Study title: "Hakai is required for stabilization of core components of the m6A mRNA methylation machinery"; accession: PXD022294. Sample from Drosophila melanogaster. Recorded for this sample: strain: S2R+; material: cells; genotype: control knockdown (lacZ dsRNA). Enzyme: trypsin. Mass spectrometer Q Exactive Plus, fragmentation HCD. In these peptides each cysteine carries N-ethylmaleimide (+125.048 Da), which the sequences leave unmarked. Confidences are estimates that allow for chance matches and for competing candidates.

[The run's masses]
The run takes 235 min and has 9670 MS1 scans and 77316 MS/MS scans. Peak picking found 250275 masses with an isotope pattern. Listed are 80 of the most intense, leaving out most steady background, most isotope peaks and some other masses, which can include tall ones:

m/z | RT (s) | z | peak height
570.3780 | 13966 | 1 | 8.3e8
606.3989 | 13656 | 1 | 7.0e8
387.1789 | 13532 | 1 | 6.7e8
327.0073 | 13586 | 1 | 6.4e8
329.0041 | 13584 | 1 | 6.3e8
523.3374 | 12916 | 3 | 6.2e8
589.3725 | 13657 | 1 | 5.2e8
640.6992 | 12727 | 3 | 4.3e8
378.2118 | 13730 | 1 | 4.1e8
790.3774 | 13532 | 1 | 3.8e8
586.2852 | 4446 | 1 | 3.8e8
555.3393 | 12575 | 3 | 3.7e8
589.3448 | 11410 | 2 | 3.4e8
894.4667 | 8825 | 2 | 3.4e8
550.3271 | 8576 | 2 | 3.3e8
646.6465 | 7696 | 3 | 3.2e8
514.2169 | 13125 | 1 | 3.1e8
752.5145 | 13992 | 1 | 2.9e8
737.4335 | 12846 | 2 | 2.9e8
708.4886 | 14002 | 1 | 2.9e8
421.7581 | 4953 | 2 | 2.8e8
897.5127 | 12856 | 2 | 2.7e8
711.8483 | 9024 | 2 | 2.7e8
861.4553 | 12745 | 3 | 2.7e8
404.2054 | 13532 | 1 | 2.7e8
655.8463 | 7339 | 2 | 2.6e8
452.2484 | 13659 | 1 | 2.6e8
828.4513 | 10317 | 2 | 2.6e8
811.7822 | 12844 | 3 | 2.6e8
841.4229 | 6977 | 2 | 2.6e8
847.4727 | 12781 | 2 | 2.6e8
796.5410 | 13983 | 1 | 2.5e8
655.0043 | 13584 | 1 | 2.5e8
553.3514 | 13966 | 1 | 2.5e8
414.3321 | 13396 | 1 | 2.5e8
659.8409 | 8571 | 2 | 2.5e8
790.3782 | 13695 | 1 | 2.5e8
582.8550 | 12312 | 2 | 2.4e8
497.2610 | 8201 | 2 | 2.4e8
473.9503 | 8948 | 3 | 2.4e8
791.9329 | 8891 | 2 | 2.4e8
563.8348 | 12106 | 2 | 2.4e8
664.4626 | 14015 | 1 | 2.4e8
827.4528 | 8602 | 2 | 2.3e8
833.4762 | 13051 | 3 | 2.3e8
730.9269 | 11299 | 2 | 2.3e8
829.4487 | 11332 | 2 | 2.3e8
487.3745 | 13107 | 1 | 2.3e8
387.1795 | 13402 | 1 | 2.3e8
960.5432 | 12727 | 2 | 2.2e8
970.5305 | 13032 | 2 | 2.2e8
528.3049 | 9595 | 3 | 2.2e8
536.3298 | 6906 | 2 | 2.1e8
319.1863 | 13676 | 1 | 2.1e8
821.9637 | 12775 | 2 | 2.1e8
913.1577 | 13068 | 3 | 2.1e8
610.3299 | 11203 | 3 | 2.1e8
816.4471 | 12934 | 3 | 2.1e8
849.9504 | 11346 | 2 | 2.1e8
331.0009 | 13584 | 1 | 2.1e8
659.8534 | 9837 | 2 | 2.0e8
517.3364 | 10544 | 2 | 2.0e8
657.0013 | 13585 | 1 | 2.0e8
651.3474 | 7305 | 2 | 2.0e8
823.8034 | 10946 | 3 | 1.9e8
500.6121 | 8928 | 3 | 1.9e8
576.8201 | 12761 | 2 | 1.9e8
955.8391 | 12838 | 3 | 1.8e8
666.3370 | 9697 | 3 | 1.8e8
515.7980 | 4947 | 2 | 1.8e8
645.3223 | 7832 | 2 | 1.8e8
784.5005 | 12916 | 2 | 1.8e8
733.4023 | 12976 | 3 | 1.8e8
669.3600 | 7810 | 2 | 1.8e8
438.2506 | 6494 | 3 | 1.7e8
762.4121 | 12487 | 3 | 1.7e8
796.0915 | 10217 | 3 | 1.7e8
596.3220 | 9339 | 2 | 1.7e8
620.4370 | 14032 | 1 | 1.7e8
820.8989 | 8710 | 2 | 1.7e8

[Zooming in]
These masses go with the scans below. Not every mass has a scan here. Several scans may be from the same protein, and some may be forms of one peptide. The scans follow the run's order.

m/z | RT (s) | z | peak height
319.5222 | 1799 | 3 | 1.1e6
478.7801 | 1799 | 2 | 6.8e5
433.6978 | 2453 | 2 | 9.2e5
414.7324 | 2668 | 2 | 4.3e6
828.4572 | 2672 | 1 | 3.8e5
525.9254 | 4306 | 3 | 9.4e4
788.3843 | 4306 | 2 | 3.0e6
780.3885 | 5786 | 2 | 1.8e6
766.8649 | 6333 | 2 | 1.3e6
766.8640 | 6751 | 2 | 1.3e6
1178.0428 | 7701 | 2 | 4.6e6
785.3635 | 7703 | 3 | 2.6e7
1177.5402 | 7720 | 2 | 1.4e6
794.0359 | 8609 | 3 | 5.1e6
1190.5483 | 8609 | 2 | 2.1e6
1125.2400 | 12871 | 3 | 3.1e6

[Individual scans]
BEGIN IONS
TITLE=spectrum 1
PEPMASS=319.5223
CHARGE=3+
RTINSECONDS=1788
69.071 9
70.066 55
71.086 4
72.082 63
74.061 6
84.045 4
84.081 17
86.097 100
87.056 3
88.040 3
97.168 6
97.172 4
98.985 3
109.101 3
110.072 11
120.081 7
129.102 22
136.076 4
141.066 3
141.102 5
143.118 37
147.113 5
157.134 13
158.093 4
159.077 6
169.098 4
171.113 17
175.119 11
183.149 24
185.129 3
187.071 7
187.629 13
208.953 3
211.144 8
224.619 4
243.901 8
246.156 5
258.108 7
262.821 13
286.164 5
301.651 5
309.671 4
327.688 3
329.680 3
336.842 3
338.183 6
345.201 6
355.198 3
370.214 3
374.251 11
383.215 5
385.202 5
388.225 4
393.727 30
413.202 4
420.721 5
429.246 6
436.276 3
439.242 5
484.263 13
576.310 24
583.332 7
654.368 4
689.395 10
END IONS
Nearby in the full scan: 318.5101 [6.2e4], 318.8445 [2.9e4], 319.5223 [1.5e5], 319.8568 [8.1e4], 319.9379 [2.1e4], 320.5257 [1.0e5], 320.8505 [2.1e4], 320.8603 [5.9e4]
Likeliest peptide: VAPLSDARK (confident)
Ions assigned:
147.113 y1
74.061 y1(2+)
374.251 y3
187.629 y3(2+)
576.310 y5
689.395 y6
345.201 y6(2+)
393.727 y7(2+)
262.821 y7(3+)
429.246 y8(2+)
171.113 b2
129.102 y1-18
143.118 a2
141.102 int(AP-28)
159.077 int(DA-28)
169.098 int(AP)
183.149 int(PL-28)
187.071 int(DA)
211.144 int(PL)
413.202 int(PLSD)
70.066 immonium P
72.082 immonium V
84.081 immonium K-17
86.097 immonium L/I
88.040 immonium D
Further peaks fit a co-eluting peptide: IADAVTHAR, 3+, precursor 318.51. Ions: y1 175.119, b2 185.129, y2 246.156, y3 383.215, y4 484.263, y5 583.332, y6 654.368

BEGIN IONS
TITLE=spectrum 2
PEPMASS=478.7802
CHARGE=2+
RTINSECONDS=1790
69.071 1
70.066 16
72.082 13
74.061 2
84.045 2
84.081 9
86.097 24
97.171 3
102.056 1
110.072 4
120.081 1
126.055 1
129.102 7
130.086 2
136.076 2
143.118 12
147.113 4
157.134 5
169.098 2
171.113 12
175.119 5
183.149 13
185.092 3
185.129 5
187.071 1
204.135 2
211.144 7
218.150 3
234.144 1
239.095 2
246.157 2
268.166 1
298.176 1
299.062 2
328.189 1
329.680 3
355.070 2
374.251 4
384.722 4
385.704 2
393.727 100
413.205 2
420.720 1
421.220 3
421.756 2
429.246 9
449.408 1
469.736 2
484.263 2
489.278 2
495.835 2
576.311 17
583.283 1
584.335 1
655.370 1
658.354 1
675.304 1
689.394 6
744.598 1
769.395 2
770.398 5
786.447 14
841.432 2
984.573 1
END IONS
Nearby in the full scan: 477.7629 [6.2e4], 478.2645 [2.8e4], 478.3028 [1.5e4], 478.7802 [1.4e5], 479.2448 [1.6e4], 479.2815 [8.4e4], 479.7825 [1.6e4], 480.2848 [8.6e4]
The same neutral mass as scan 1, at another charge and at about the same time. Shared peaks include scan 1's b2, y1, y3, y5, y6, y7(2+) and y8(2+).
Likeliest peptide: VAPLSDARK (confident)
Ions assigned:
147.113 y1
374.251 y3
489.278 y4
576.311 y5
689.394 y6
786.447 y7
393.727 y7(2+)
429.246 y8(2+)
171.113 b2
268.166 b3
129.102 y1-18
130.086 y1-17
384.722 y7-18(2+)
143.118 a2
169.098 int(AP)
183.149 int(PL-28)
187.071 int(DA)
211.144 int(PL)
298.176 int(PLS)
413.205 int(PLSD)
70.066 immonium P
72.082 immonium V
84.081 immonium K-17
86.097 immonium L/I

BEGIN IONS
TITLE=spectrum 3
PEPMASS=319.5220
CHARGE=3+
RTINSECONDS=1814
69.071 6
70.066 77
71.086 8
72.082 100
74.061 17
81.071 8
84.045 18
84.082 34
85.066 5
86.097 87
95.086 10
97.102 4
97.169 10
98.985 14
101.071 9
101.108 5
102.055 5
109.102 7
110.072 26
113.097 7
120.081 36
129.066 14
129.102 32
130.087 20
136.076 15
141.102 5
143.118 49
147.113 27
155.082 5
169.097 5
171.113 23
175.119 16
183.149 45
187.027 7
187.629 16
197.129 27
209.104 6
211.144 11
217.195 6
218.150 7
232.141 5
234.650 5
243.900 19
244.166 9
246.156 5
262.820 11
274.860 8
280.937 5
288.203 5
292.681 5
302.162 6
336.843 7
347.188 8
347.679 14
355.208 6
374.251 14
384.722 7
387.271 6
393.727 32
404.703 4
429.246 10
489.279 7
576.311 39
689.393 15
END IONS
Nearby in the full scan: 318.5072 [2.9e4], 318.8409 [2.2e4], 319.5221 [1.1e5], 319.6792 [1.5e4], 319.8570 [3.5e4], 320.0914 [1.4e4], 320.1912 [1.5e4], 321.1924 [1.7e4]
Same precursor as scan 1 and at about the same time. Shared peaks include scan 1's y1(2+), y3, y3(2+), y5, y6, y7(2+), y7(3+) and y8(2+).
Likeliest peptide: VAPLSDARK (confident)
Ions assigned:
147.113 y1
74.061 y1(2+)
374.251 y3
187.629 y3(2+)
489.279 y4
576.311 y5
689.393 y6
393.727 y7(2+)
262.820 y7(3+)
429.246 y8(2+)
171.113 b2
129.102 y1-18
130.087 y1-17
384.722 y7-18(2+)
143.118 a2
141.102 int(AP-28)
169.097 int(AP)
183.149 int(PL-28)
211.144 int(PL)
70.066 immonium P
72.082 immonium V
84.082 immonium K-17
86.097 immonium L/I
101.108 immonium K

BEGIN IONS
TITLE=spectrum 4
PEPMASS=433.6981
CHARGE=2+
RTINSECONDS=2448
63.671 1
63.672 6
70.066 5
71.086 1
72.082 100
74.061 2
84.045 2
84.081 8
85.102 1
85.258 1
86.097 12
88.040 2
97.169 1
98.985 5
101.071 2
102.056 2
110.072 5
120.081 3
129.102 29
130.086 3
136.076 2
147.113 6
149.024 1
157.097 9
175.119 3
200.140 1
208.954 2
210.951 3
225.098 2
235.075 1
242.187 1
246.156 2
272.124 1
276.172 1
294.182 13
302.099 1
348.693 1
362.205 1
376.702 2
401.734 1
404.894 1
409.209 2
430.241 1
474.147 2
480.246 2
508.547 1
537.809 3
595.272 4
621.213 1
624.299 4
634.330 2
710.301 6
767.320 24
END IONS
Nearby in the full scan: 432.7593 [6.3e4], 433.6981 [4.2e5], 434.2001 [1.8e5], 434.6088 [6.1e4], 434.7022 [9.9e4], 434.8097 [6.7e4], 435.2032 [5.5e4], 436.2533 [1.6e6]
Likeliest peptide: VGDDADFK (confident)
Ions assigned:
147.113 y1
294.182 y2
409.209 y3
480.246 y4
595.272 y5
710.301 y6
767.320 y7
157.097 b2
272.124 b3
130.086 y1-17
276.172 y2-18
129.102 a2
302.099 int(DDA)
72.082 immonium V
84.081 immonium K-17
88.040 immonium D
120.081 immonium F

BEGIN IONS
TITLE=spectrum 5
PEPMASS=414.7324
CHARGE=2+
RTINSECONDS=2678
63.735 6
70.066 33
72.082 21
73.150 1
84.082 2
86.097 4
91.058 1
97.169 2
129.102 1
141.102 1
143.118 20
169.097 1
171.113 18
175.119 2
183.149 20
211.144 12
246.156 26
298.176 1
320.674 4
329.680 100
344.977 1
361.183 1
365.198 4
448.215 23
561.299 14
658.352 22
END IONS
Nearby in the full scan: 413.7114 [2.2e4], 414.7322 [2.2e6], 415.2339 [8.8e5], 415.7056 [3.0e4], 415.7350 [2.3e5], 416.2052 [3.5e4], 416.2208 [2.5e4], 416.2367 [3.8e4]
Compared with scan 3, the neutral mass is about 128.09 Da lighter. The peaks in common include that scan's b2. Shifted by that mass, divided by the ion's charge: scan 3's y3 to 246.156 (y2 here), y4 to 361.183 (y3 here), y5 to 448.215 (y4 here), y6 to 561.299 (y5 here), y7(2+) to 329.680 (y6(2+) here).
Likeliest peptide: VAPLSDAR (confident)
Ions assigned:
175.119 y1
246.156 y2
361.183 y3
448.215 y4
561.299 y5
658.352 y6
329.680 y6(2+)
365.198 y7(2+)
171.113 b2
320.674 y6-18(2+)
143.118 a2
141.102 int(AP-28)
169.097 int(AP)
183.149 int(PL-28)
211.144 int(PL)
298.176 int(PLS)
70.066 immonium P
72.082 immonium V
86.097 immonium L/I

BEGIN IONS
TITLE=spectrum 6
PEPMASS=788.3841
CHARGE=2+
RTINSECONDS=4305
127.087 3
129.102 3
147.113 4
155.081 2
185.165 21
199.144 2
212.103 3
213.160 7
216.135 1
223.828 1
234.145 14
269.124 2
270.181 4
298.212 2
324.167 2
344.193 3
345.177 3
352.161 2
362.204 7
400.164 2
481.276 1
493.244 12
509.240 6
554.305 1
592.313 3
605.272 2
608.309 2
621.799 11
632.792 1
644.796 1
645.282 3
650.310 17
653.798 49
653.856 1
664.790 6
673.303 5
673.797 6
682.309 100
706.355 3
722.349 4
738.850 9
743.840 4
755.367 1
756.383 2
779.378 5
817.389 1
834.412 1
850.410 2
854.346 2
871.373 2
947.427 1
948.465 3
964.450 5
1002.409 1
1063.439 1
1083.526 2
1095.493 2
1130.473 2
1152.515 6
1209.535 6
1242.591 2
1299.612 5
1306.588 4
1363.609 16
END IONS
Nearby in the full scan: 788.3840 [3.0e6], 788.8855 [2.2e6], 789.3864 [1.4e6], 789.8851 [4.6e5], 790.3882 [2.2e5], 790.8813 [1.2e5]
Likeliest peptide: VIGPGGM(+15.99)NQNVMQSK (probable); else VIGPGGMNQNVM(+15.99)QSK (unlikely)
Ions assigned for the leading candidate:
147.113 y1
234.145 y2
362.204 y3
493.244 y4
592.313 y5
706.355 y6
834.412 y7
948.465 y8
1095.493 y9
1152.515 y10
1209.535 y11
605.272 y11(2+)
1306.588 y12
653.798 y12(2+)
1363.609 y13
682.309 y13(2+)
738.850 y14(2+)
213.160 b2
270.181 b3
481.276 b6
1083.526 b11
129.102 y1-18
216.135 y2-18
344.193 y3-18
345.177 y3-17
817.389 y7-17
1242.591 y12-64
621.799 y12-64(2+)
644.796 y12-18(2+)
645.282 y12-17(2+)
1299.612 y13-64
650.310 y13-64(2+)
673.303 y13-18(2+)
673.797 y13-17(2+)
185.165 a2
756.383 p-64(2+)
779.378 p-18(2+)
127.087 int(GP-28)
155.081 int(GP)
212.103 int(GPG)
269.124 int(GPGG)

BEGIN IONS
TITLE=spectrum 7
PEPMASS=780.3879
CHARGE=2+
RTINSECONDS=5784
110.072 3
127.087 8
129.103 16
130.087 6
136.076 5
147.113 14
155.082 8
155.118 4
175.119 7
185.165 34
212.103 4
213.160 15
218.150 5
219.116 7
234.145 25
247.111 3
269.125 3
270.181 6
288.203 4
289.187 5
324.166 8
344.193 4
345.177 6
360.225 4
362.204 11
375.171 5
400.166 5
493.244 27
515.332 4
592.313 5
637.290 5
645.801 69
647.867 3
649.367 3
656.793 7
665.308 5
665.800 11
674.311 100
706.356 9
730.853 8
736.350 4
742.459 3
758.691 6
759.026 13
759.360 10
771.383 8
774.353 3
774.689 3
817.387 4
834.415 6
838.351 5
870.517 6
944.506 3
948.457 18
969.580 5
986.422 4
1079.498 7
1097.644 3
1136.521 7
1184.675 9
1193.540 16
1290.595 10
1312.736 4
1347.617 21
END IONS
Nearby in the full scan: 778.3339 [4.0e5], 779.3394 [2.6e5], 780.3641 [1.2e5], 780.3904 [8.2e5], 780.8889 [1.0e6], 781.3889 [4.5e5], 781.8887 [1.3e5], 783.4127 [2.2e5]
Against scan 6, the neutral mass is about 15.99 Da lighter. The peaks in common include that scan's y1, y2, y3, y4, y5, y6, y7 and y8. Moved by the same mass, divided by the ion's charge: scan 6's y9 to 1079.498, y10 to 1136.521, y11 to 1193.540, y12 to 1290.595, y12(2+) to 645.801.
Likeliest peptide: VIGPGGMNQNVMQSK (confident)
Ions assigned:
147.113 y1
234.145 y2
362.204 y3
493.244 y4
592.313 y5
706.356 y6
834.415 y7
948.457 y8
1079.498 y9
1136.521 y10
1193.540 y11
1290.595 y12
645.801 y12(2+)
1347.617 y13
674.311 y13(2+)
730.853 y14(2+)
213.160 b2
270.181 b3
129.103 y1-18
130.087 y1-17
344.193 y3-18
345.177 y3-17
817.387 y7-17
637.290 y12-17(2+)
665.308 y13-18(2+)
665.800 y13-17(2+)
185.165 a2
771.383 p-18(2+)
127.087 int(GP-28)
155.082 int(GP)
212.103 int(GPG)
269.125 int(GPGG)

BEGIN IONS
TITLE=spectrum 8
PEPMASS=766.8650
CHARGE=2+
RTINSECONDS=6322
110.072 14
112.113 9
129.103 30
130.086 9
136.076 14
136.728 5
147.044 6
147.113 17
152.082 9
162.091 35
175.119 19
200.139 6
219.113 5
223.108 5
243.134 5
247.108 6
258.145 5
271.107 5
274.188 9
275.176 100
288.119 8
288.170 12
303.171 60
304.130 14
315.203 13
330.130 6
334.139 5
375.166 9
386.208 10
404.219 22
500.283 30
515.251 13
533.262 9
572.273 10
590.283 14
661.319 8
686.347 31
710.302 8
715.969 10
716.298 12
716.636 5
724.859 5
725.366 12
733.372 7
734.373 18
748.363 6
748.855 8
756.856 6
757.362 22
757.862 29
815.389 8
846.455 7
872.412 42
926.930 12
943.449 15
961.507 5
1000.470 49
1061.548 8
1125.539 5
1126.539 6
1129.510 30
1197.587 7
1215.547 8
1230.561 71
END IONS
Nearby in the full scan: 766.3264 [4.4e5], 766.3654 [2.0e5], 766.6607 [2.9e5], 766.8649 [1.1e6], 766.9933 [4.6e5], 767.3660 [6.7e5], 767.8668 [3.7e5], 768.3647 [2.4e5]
Likeliest peptide: (+26.02)-IYTEGAGEGEPEVR (likely)
Ions assigned:
175.119 y1
274.188 y2
500.283 y4
686.347 y6
815.389 y7
872.412 y8
943.449 y9
1000.470 y10
1129.510 y11
1230.561 y12
303.171 b2
404.219 b3
533.262 b4
590.283 b5
661.319 b6
386.208 b3-18
515.251 b4-18
572.273 b5-18
112.113 a1
275.176 a2
757.862 p-18(2+)
288.119 int(TEG)
136.076 immonium Y

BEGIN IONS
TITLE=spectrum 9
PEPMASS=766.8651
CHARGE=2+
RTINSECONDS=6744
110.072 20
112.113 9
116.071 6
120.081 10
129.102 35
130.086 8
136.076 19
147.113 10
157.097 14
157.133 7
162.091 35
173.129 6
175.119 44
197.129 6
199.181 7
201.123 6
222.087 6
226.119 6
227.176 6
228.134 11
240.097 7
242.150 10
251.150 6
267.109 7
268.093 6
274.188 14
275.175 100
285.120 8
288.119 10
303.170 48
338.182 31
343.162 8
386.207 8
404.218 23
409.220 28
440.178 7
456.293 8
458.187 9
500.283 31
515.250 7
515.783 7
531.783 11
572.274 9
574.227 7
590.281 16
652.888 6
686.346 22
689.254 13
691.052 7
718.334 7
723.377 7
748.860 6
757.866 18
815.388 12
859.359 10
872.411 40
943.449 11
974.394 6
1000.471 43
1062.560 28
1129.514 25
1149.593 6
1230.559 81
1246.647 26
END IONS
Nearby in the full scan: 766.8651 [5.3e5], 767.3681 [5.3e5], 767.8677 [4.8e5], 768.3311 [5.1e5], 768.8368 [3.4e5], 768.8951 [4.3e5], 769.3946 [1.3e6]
Likeliest peptide: (+26.02)-IYTEGAGEGEPEVR (likely)
Ions assigned:
175.119 y1
274.188 y2
500.283 y4
686.346 y6
815.388 y7
872.411 y8
943.449 y9
1000.471 y10
1129.514 y11
1230.559 y12
303.170 b2
404.218 b3
590.281 b5
718.334 b7
386.207 b3-18
515.250 b4-18
572.274 b5-18
112.113 a1
275.175 a2
757.866 p-18(2+)
288.119 int(TEG)
136.076 immonium Y

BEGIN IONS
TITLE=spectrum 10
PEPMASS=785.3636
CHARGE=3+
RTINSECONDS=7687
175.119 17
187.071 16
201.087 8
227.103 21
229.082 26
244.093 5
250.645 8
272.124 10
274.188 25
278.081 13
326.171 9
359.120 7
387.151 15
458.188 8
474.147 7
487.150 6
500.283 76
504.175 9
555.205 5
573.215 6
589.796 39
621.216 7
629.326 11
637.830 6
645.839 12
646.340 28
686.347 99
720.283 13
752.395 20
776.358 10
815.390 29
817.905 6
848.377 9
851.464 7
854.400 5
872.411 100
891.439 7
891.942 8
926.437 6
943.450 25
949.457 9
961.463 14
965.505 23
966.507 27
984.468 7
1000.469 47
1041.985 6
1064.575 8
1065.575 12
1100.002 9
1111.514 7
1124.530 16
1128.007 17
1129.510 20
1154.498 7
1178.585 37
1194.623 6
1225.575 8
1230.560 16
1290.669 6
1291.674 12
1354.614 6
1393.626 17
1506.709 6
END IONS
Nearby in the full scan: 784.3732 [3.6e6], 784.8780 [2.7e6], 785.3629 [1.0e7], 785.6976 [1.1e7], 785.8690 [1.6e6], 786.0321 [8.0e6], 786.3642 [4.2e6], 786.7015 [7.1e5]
Likeliest peptide: VGDDADFKIYTEGAGEGEPEVR (confident)
Ions assigned:
175.119 y1
274.188 y2
500.283 y4
250.645 y4(2+)
629.326 y5
686.347 y6
815.390 y7
872.411 y8
943.450 y9
1000.469 y10
1129.510 y11
1230.560 y12
1393.626 y13
1506.709 y14
817.905 y15(2+)
891.439 y16(2+)
984.468 y18(2+)
1041.985 y19(2+)
1128.007 y21(2+)
272.124 b3
387.151 b4
458.188 b5
573.215 b6
720.283 b7
848.377 b8
961.463 b9
1124.530 b10
1225.575 b11
1354.614 b12
854.400 y8-18
555.205 b6-18
187.071 int(DA)
227.103 int(EP)
244.093 int(GEG)
326.171 int(PEV)
359.120 int(GDDA)
891.942 y16(2+) 13C

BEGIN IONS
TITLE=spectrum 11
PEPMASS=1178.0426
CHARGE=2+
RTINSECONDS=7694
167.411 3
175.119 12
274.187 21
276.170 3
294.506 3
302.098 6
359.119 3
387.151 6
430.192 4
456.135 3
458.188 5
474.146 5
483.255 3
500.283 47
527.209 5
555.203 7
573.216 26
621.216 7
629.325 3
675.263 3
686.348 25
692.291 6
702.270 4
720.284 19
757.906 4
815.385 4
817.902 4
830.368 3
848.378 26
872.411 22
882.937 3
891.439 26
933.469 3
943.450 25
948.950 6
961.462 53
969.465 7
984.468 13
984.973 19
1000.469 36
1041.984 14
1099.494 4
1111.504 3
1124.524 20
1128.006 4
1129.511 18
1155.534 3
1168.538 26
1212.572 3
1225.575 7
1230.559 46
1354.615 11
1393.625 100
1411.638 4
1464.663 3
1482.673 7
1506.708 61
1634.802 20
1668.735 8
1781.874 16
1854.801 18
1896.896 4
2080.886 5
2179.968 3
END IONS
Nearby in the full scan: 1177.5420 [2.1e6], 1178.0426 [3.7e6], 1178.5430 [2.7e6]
Likeliest peptide: VGDDADFKIYTEGAGEGEPEVR isolated at M+1 (confident)
Ions assigned:
175.119 y1
274.187 y2
500.283 y4
629.325 y5
686.348 y6
815.385 y7
872.411 y8
943.450 y9
1000.469 y10
1129.511 y11
1230.559 y12
1393.625 y13
1506.708 y14
1634.802 y15
817.902 y15(2+)
1781.874 y16
891.439 y16(2+)
1896.896 y17
948.950 y17(2+)
984.468 y18(2+)
1041.984 y19(2+)
1099.494 y20(2+)
1128.006 y21(2+)
387.151 b4
458.188 b5
573.216 b6
720.284 b7
848.378 b8
961.462 b9
1124.524 b10
1225.575 b11
1354.615 b12
1411.638 b13
1482.673 b14
1668.735 b16
1854.801 b18
2080.886 b20
2179.968 b21
483.255 y4-17
1111.504 y11-18
555.203 b6-18
702.270 b7-18
830.368 b8-18
1464.663 b14-18
430.192 a5
692.291 a7
933.469 a9
1168.538 p-18(2+)
276.170 int(FK)
302.098 int(DDA)
359.119 int(GDDA)
984.973 y18(2+) 13C

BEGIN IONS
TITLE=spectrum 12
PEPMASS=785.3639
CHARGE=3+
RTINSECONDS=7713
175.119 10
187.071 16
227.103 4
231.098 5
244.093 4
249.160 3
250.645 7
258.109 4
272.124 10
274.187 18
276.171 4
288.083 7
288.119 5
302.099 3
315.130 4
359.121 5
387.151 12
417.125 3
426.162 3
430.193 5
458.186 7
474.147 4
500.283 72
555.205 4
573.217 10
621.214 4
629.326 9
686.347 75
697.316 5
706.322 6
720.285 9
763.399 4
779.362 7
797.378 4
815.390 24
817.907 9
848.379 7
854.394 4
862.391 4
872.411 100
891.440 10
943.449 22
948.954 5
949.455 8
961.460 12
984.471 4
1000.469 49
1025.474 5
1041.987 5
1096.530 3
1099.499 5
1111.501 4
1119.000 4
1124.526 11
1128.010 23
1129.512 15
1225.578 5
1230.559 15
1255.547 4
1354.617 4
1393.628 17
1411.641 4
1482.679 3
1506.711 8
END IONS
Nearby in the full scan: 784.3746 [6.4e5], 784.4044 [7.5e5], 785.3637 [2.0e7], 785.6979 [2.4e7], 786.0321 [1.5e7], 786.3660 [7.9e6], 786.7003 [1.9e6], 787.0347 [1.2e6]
The same precursor as scan 10 and at about the same time. Recurring here: scan 10's y12, y13, y14, y15(2+), y16(2+), y18(2+), y19(2+) and y21(2+).
Likeliest peptide: VGDDADFKIYTEGAGEGEPEVR (confident)
Ions assigned:
175.119 y1
274.187 y2
500.283 y4
250.645 y4(2+)
629.326 y5
686.347 y6
815.390 y7
872.411 y8
943.449 y9
1000.469 y10
1129.512 y11
1230.559 y12
1393.628 y13
697.316 y13(2+)
1506.711 y14
817.907 y15(2+)
891.440 y16(2+)
948.954 y17(2+)
984.471 y18(2+)
1041.987 y19(2+)
1099.499 y20(2+)
1128.010 y21(2+)
272.124 b3
387.151 b4
458.186 b5
573.217 b6
720.285 b7
848.379 b8
961.460 b9
1124.526 b10
1225.578 b11
1354.617 b12
1411.641 b13
706.322 b13(2+)
1482.679 b14
797.378 y7-18
854.394 y8-18
1111.501 y11-18
1119.000 y21-18(2+)
555.205 b6-18
430.193 a5
1096.530 a10
779.362 p-18(3+)
187.071 int(DA)
227.103 int(EP)
231.098 int(TE)
244.093 int(GEG)
258.109 int(EGA)
276.171 int(FK)
288.083 int(GDD)
288.119 int(TEG)
302.099 int(DDA)
315.130 int(EGAG)
359.121 int(GDDA)
417.125 int(DDAD)
949.455 y17(2+) 13C

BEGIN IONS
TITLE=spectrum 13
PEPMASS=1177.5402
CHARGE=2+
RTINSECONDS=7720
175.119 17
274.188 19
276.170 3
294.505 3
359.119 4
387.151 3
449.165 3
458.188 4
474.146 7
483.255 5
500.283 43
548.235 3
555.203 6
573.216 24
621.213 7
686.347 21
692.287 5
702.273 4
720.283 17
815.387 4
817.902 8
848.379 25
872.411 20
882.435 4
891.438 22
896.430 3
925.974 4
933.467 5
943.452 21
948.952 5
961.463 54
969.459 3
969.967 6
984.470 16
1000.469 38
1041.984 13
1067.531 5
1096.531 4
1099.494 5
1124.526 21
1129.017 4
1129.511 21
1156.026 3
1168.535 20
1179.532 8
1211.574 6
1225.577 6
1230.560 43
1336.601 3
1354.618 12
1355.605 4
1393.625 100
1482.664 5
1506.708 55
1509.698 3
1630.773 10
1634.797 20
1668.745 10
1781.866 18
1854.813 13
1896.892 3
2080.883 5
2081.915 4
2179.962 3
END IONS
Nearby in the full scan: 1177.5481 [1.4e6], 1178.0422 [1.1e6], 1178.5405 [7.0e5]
The same neutral mass as scan 10, at another charge. Shared peaks include scan 10's y11, y12, y13, y14, y15(2+), y16(2+), y18(2+) and y19(2+).
Likeliest peptide: VGDDADFKIYTEGAGEGEPEVR (confident)
Ions assigned:
175.119 y1
274.188 y2
500.283 y4
686.347 y6
815.387 y7
872.411 y8
943.452 y9
1000.469 y10
1129.511 y11
1230.560 y12
1393.625 y13
1506.708 y14
1634.797 y15
817.902 y15(2+)
1781.866 y16
891.438 y16(2+)
1896.892 y17
948.952 y17(2+)
984.470 y18(2+)
1041.984 y19(2+)
1099.494 y20(2+)
387.151 b4
458.188 b5
573.216 b6
720.283 b7
848.379 b8
961.463 b9
1124.526 b10
1225.577 b11
1354.618 b12
1482.664 b14
1668.745 b16
1854.813 b18
2080.883 b20
2179.962 b21
483.255 y4-17
882.435 y16-18(2+)
555.203 b6-18
702.273 b7-18
1336.601 b12-18
692.287 a7
933.467 a9
1096.531 a10
1168.535 p-18(2+)
276.170 int(FK)
359.119 int(GDDA)
449.165 int(DADF)

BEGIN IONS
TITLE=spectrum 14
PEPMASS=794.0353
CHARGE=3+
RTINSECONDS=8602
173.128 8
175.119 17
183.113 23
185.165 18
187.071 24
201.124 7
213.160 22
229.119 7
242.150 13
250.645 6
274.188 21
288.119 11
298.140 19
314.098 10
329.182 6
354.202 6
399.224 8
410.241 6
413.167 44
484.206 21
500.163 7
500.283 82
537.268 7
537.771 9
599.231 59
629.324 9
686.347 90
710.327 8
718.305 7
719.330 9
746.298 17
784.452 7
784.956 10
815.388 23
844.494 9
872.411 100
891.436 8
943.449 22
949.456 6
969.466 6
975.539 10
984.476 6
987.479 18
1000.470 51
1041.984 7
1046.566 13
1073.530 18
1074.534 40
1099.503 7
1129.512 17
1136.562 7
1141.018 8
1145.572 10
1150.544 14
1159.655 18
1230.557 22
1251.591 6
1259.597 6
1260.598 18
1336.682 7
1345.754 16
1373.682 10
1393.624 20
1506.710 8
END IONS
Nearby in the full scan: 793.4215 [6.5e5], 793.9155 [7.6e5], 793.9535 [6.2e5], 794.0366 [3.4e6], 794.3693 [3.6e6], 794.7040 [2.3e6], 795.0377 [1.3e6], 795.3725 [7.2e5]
Relative to scan 12, this peptide measures about 26.01 Da heavier. Shared peaks include scan 12's y11, y12, y13, y14, y16(2+), y18(2+), y19(2+) and y20(2+). Moved by the same mass: that scan's b3 to 298.140, b4 to 413.167, b5 to 484.206, b6 to 599.231, b7 to 746.298.
Likeliest peptide: (+26.02)-VGDDADFKIYTEGAGEGEPEVR (probable)
Ions assigned:
175.119 y1
274.188 y2
500.283 y4
250.645 y4(2+)
629.324 y5
686.347 y6
815.388 y7
872.411 y8
943.449 y9
1000.470 y10
1129.512 y11
1230.557 y12
1393.624 y13
1506.710 y14
891.436 y16(2+)
984.476 y18(2+)
1041.984 y19(2+)
1099.503 y20(2+)
183.113 b2
298.140 b3
413.167 b4
484.206 b5
599.231 b6
746.298 b7
987.479 b9
1150.544 b10
1251.591 b11
719.330 b13(2+)
969.466 b9-18
710.327 b13-18(2+)
718.305 a7
187.071 int(DA)
201.124 int(EV-28)
229.119 int(EV)
288.119 int(TEG)

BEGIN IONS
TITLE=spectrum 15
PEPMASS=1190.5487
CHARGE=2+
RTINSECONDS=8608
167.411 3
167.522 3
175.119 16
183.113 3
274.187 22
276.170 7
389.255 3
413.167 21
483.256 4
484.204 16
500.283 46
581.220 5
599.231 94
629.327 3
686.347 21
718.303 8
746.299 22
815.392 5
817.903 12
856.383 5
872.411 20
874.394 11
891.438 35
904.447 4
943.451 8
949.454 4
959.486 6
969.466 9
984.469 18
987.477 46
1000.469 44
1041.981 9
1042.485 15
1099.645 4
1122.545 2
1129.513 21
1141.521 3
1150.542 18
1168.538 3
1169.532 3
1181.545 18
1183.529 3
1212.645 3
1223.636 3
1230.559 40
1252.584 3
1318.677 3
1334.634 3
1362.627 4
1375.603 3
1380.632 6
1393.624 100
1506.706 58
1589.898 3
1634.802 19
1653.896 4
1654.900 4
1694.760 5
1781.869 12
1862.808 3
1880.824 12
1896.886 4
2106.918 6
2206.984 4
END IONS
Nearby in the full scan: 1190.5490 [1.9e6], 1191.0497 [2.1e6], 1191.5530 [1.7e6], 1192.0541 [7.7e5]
The same neutral mass as scan 14, at another charge and at about the same time. Shared peaks include that scan's y10, y11, y12, y13, y14, y16(2+), y18(2+) and y19(2+).
Likeliest peptide: (+26.02)-VGDDADFKIYTEGAGEGEPEVR (probable)
Ions assigned:
175.119 y1
274.187 y2
500.283 y4
629.327 y5
686.347 y6
815.392 y7
872.411 y8
943.451 y9
1000.469 y10
1129.513 y11
1230.559 y12
1393.624 y13
1506.706 y14
1634.802 y15
817.903 y15(2+)
1781.869 y16
891.438 y16(2+)
1896.886 y17
984.469 y18(2+)
1041.981 y19(2+)
183.113 b2
413.167 b4
484.204 b5
599.231 b6
746.299 b7
874.394 b8
987.477 b9
1150.542 b10
1380.632 b12
1694.760 b16
1880.824 b18
2106.918 b20
483.256 y4-17
1375.603 y13-18
581.220 b6-18
856.383 b8-18
969.466 b9-18
1362.627 b12-18
1862.808 b18-18
718.303 a7
959.486 a9
1122.545 a10
1181.545 p-18(2+)
276.170 int(FK)
389.255 int(FKI)
1042.485 y19(2+) 13C

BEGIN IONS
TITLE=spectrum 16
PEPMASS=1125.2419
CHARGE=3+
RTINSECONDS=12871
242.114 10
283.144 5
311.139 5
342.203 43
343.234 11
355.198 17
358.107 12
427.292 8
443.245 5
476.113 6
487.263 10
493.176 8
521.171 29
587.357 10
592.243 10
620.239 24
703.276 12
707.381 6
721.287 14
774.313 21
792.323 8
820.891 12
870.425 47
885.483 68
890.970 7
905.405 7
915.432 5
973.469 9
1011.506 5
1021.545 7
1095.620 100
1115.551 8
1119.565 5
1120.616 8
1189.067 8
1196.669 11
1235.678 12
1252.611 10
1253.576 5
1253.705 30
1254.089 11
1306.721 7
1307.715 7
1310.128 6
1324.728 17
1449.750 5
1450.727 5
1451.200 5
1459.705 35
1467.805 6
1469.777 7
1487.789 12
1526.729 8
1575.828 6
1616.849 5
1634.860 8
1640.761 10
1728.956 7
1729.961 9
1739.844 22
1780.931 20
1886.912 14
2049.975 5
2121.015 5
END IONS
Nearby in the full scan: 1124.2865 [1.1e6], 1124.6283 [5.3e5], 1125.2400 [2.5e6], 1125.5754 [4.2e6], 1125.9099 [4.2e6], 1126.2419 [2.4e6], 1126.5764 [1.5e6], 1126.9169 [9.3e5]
Likeliest peptide: CEYVTALQGLHSVNVFYAGTPIPNSPFPVK (probable)
Ions assigned:
343.234 y3
587.357 y5
885.483 y8
443.245 y8(2+)
1095.620 y10
1196.669 y11
1324.728 y13
1487.789 y14
1634.860 y15
358.107 b2
521.171 b3
620.239 b4
721.287 b5
792.323 b6
905.405 b7
1526.729 b13
1640.761 b14
820.891 b14(2+)
1739.844 b15
870.425 b15(2+)
1886.912 b16
2049.975 b17
2121.015 b18
1235.678 y12-18
1306.721 y13-18
1469.777 y14-18
1616.849 y15-18
703.276 b5-18
774.313 b6-18
493.176 a3
592.243 a4
1119.565 p-17(3+)
283.144 int(FY-28)
311.139 int(FY)
1307.715 y13-18 13C

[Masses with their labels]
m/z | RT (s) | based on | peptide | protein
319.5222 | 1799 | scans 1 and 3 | VAPLSDARK | cher
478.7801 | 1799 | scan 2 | VAPLSDARK | cher
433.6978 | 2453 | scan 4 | VGDDADFK | cher
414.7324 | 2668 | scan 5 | VAPLSDAR | cher
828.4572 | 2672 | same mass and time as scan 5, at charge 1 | VAPLSDAR | cher
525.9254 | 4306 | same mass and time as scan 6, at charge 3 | VIGPGGM(+15.99)NQNVMQSK (site uncertain) | cher
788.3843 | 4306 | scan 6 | VIGPGGM(+15.99)NQNVMQSK (site uncertain) | cher
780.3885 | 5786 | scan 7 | VIGPGGMNQNVMQSK | cher
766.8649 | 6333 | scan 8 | (+26.02)-IYTEGAGEGEPEVR (uncertain) | cher, if the peptide is right
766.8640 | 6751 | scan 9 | (+26.02)-IYTEGAGEGEPEVR (uncertain) | cher, if the peptide is right
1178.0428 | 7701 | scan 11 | VGDDADFKIYTEGAGEGEPEVR isolated at M+1 | cher
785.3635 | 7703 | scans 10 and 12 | VGDDADFKIYTEGAGEGEPEVR | cher
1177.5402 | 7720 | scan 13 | VGDDADFKIYTEGAGEGEPEVR | cher
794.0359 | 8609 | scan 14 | (+26.02)-VGDDADFKIYTEGAGEGEPEVR | cher
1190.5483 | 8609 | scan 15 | (+26.02)-VGDDADFKIYTEGAGEGEPEVR | cher
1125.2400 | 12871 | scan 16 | CEYVTALQGLHSVNVFYAGTPIPNSPFPVK | cher

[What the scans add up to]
- Scans 1, 2, 3, 4, 5, 6, 7, 10, 11, 12, 13, 14, 15 and 16: 6 peptides of Filamin-A (cher, Q9VEN1). These scans cover residues 417-455 and 470-506 of its 2210 residues. Scans 8 and 9 may belong here too.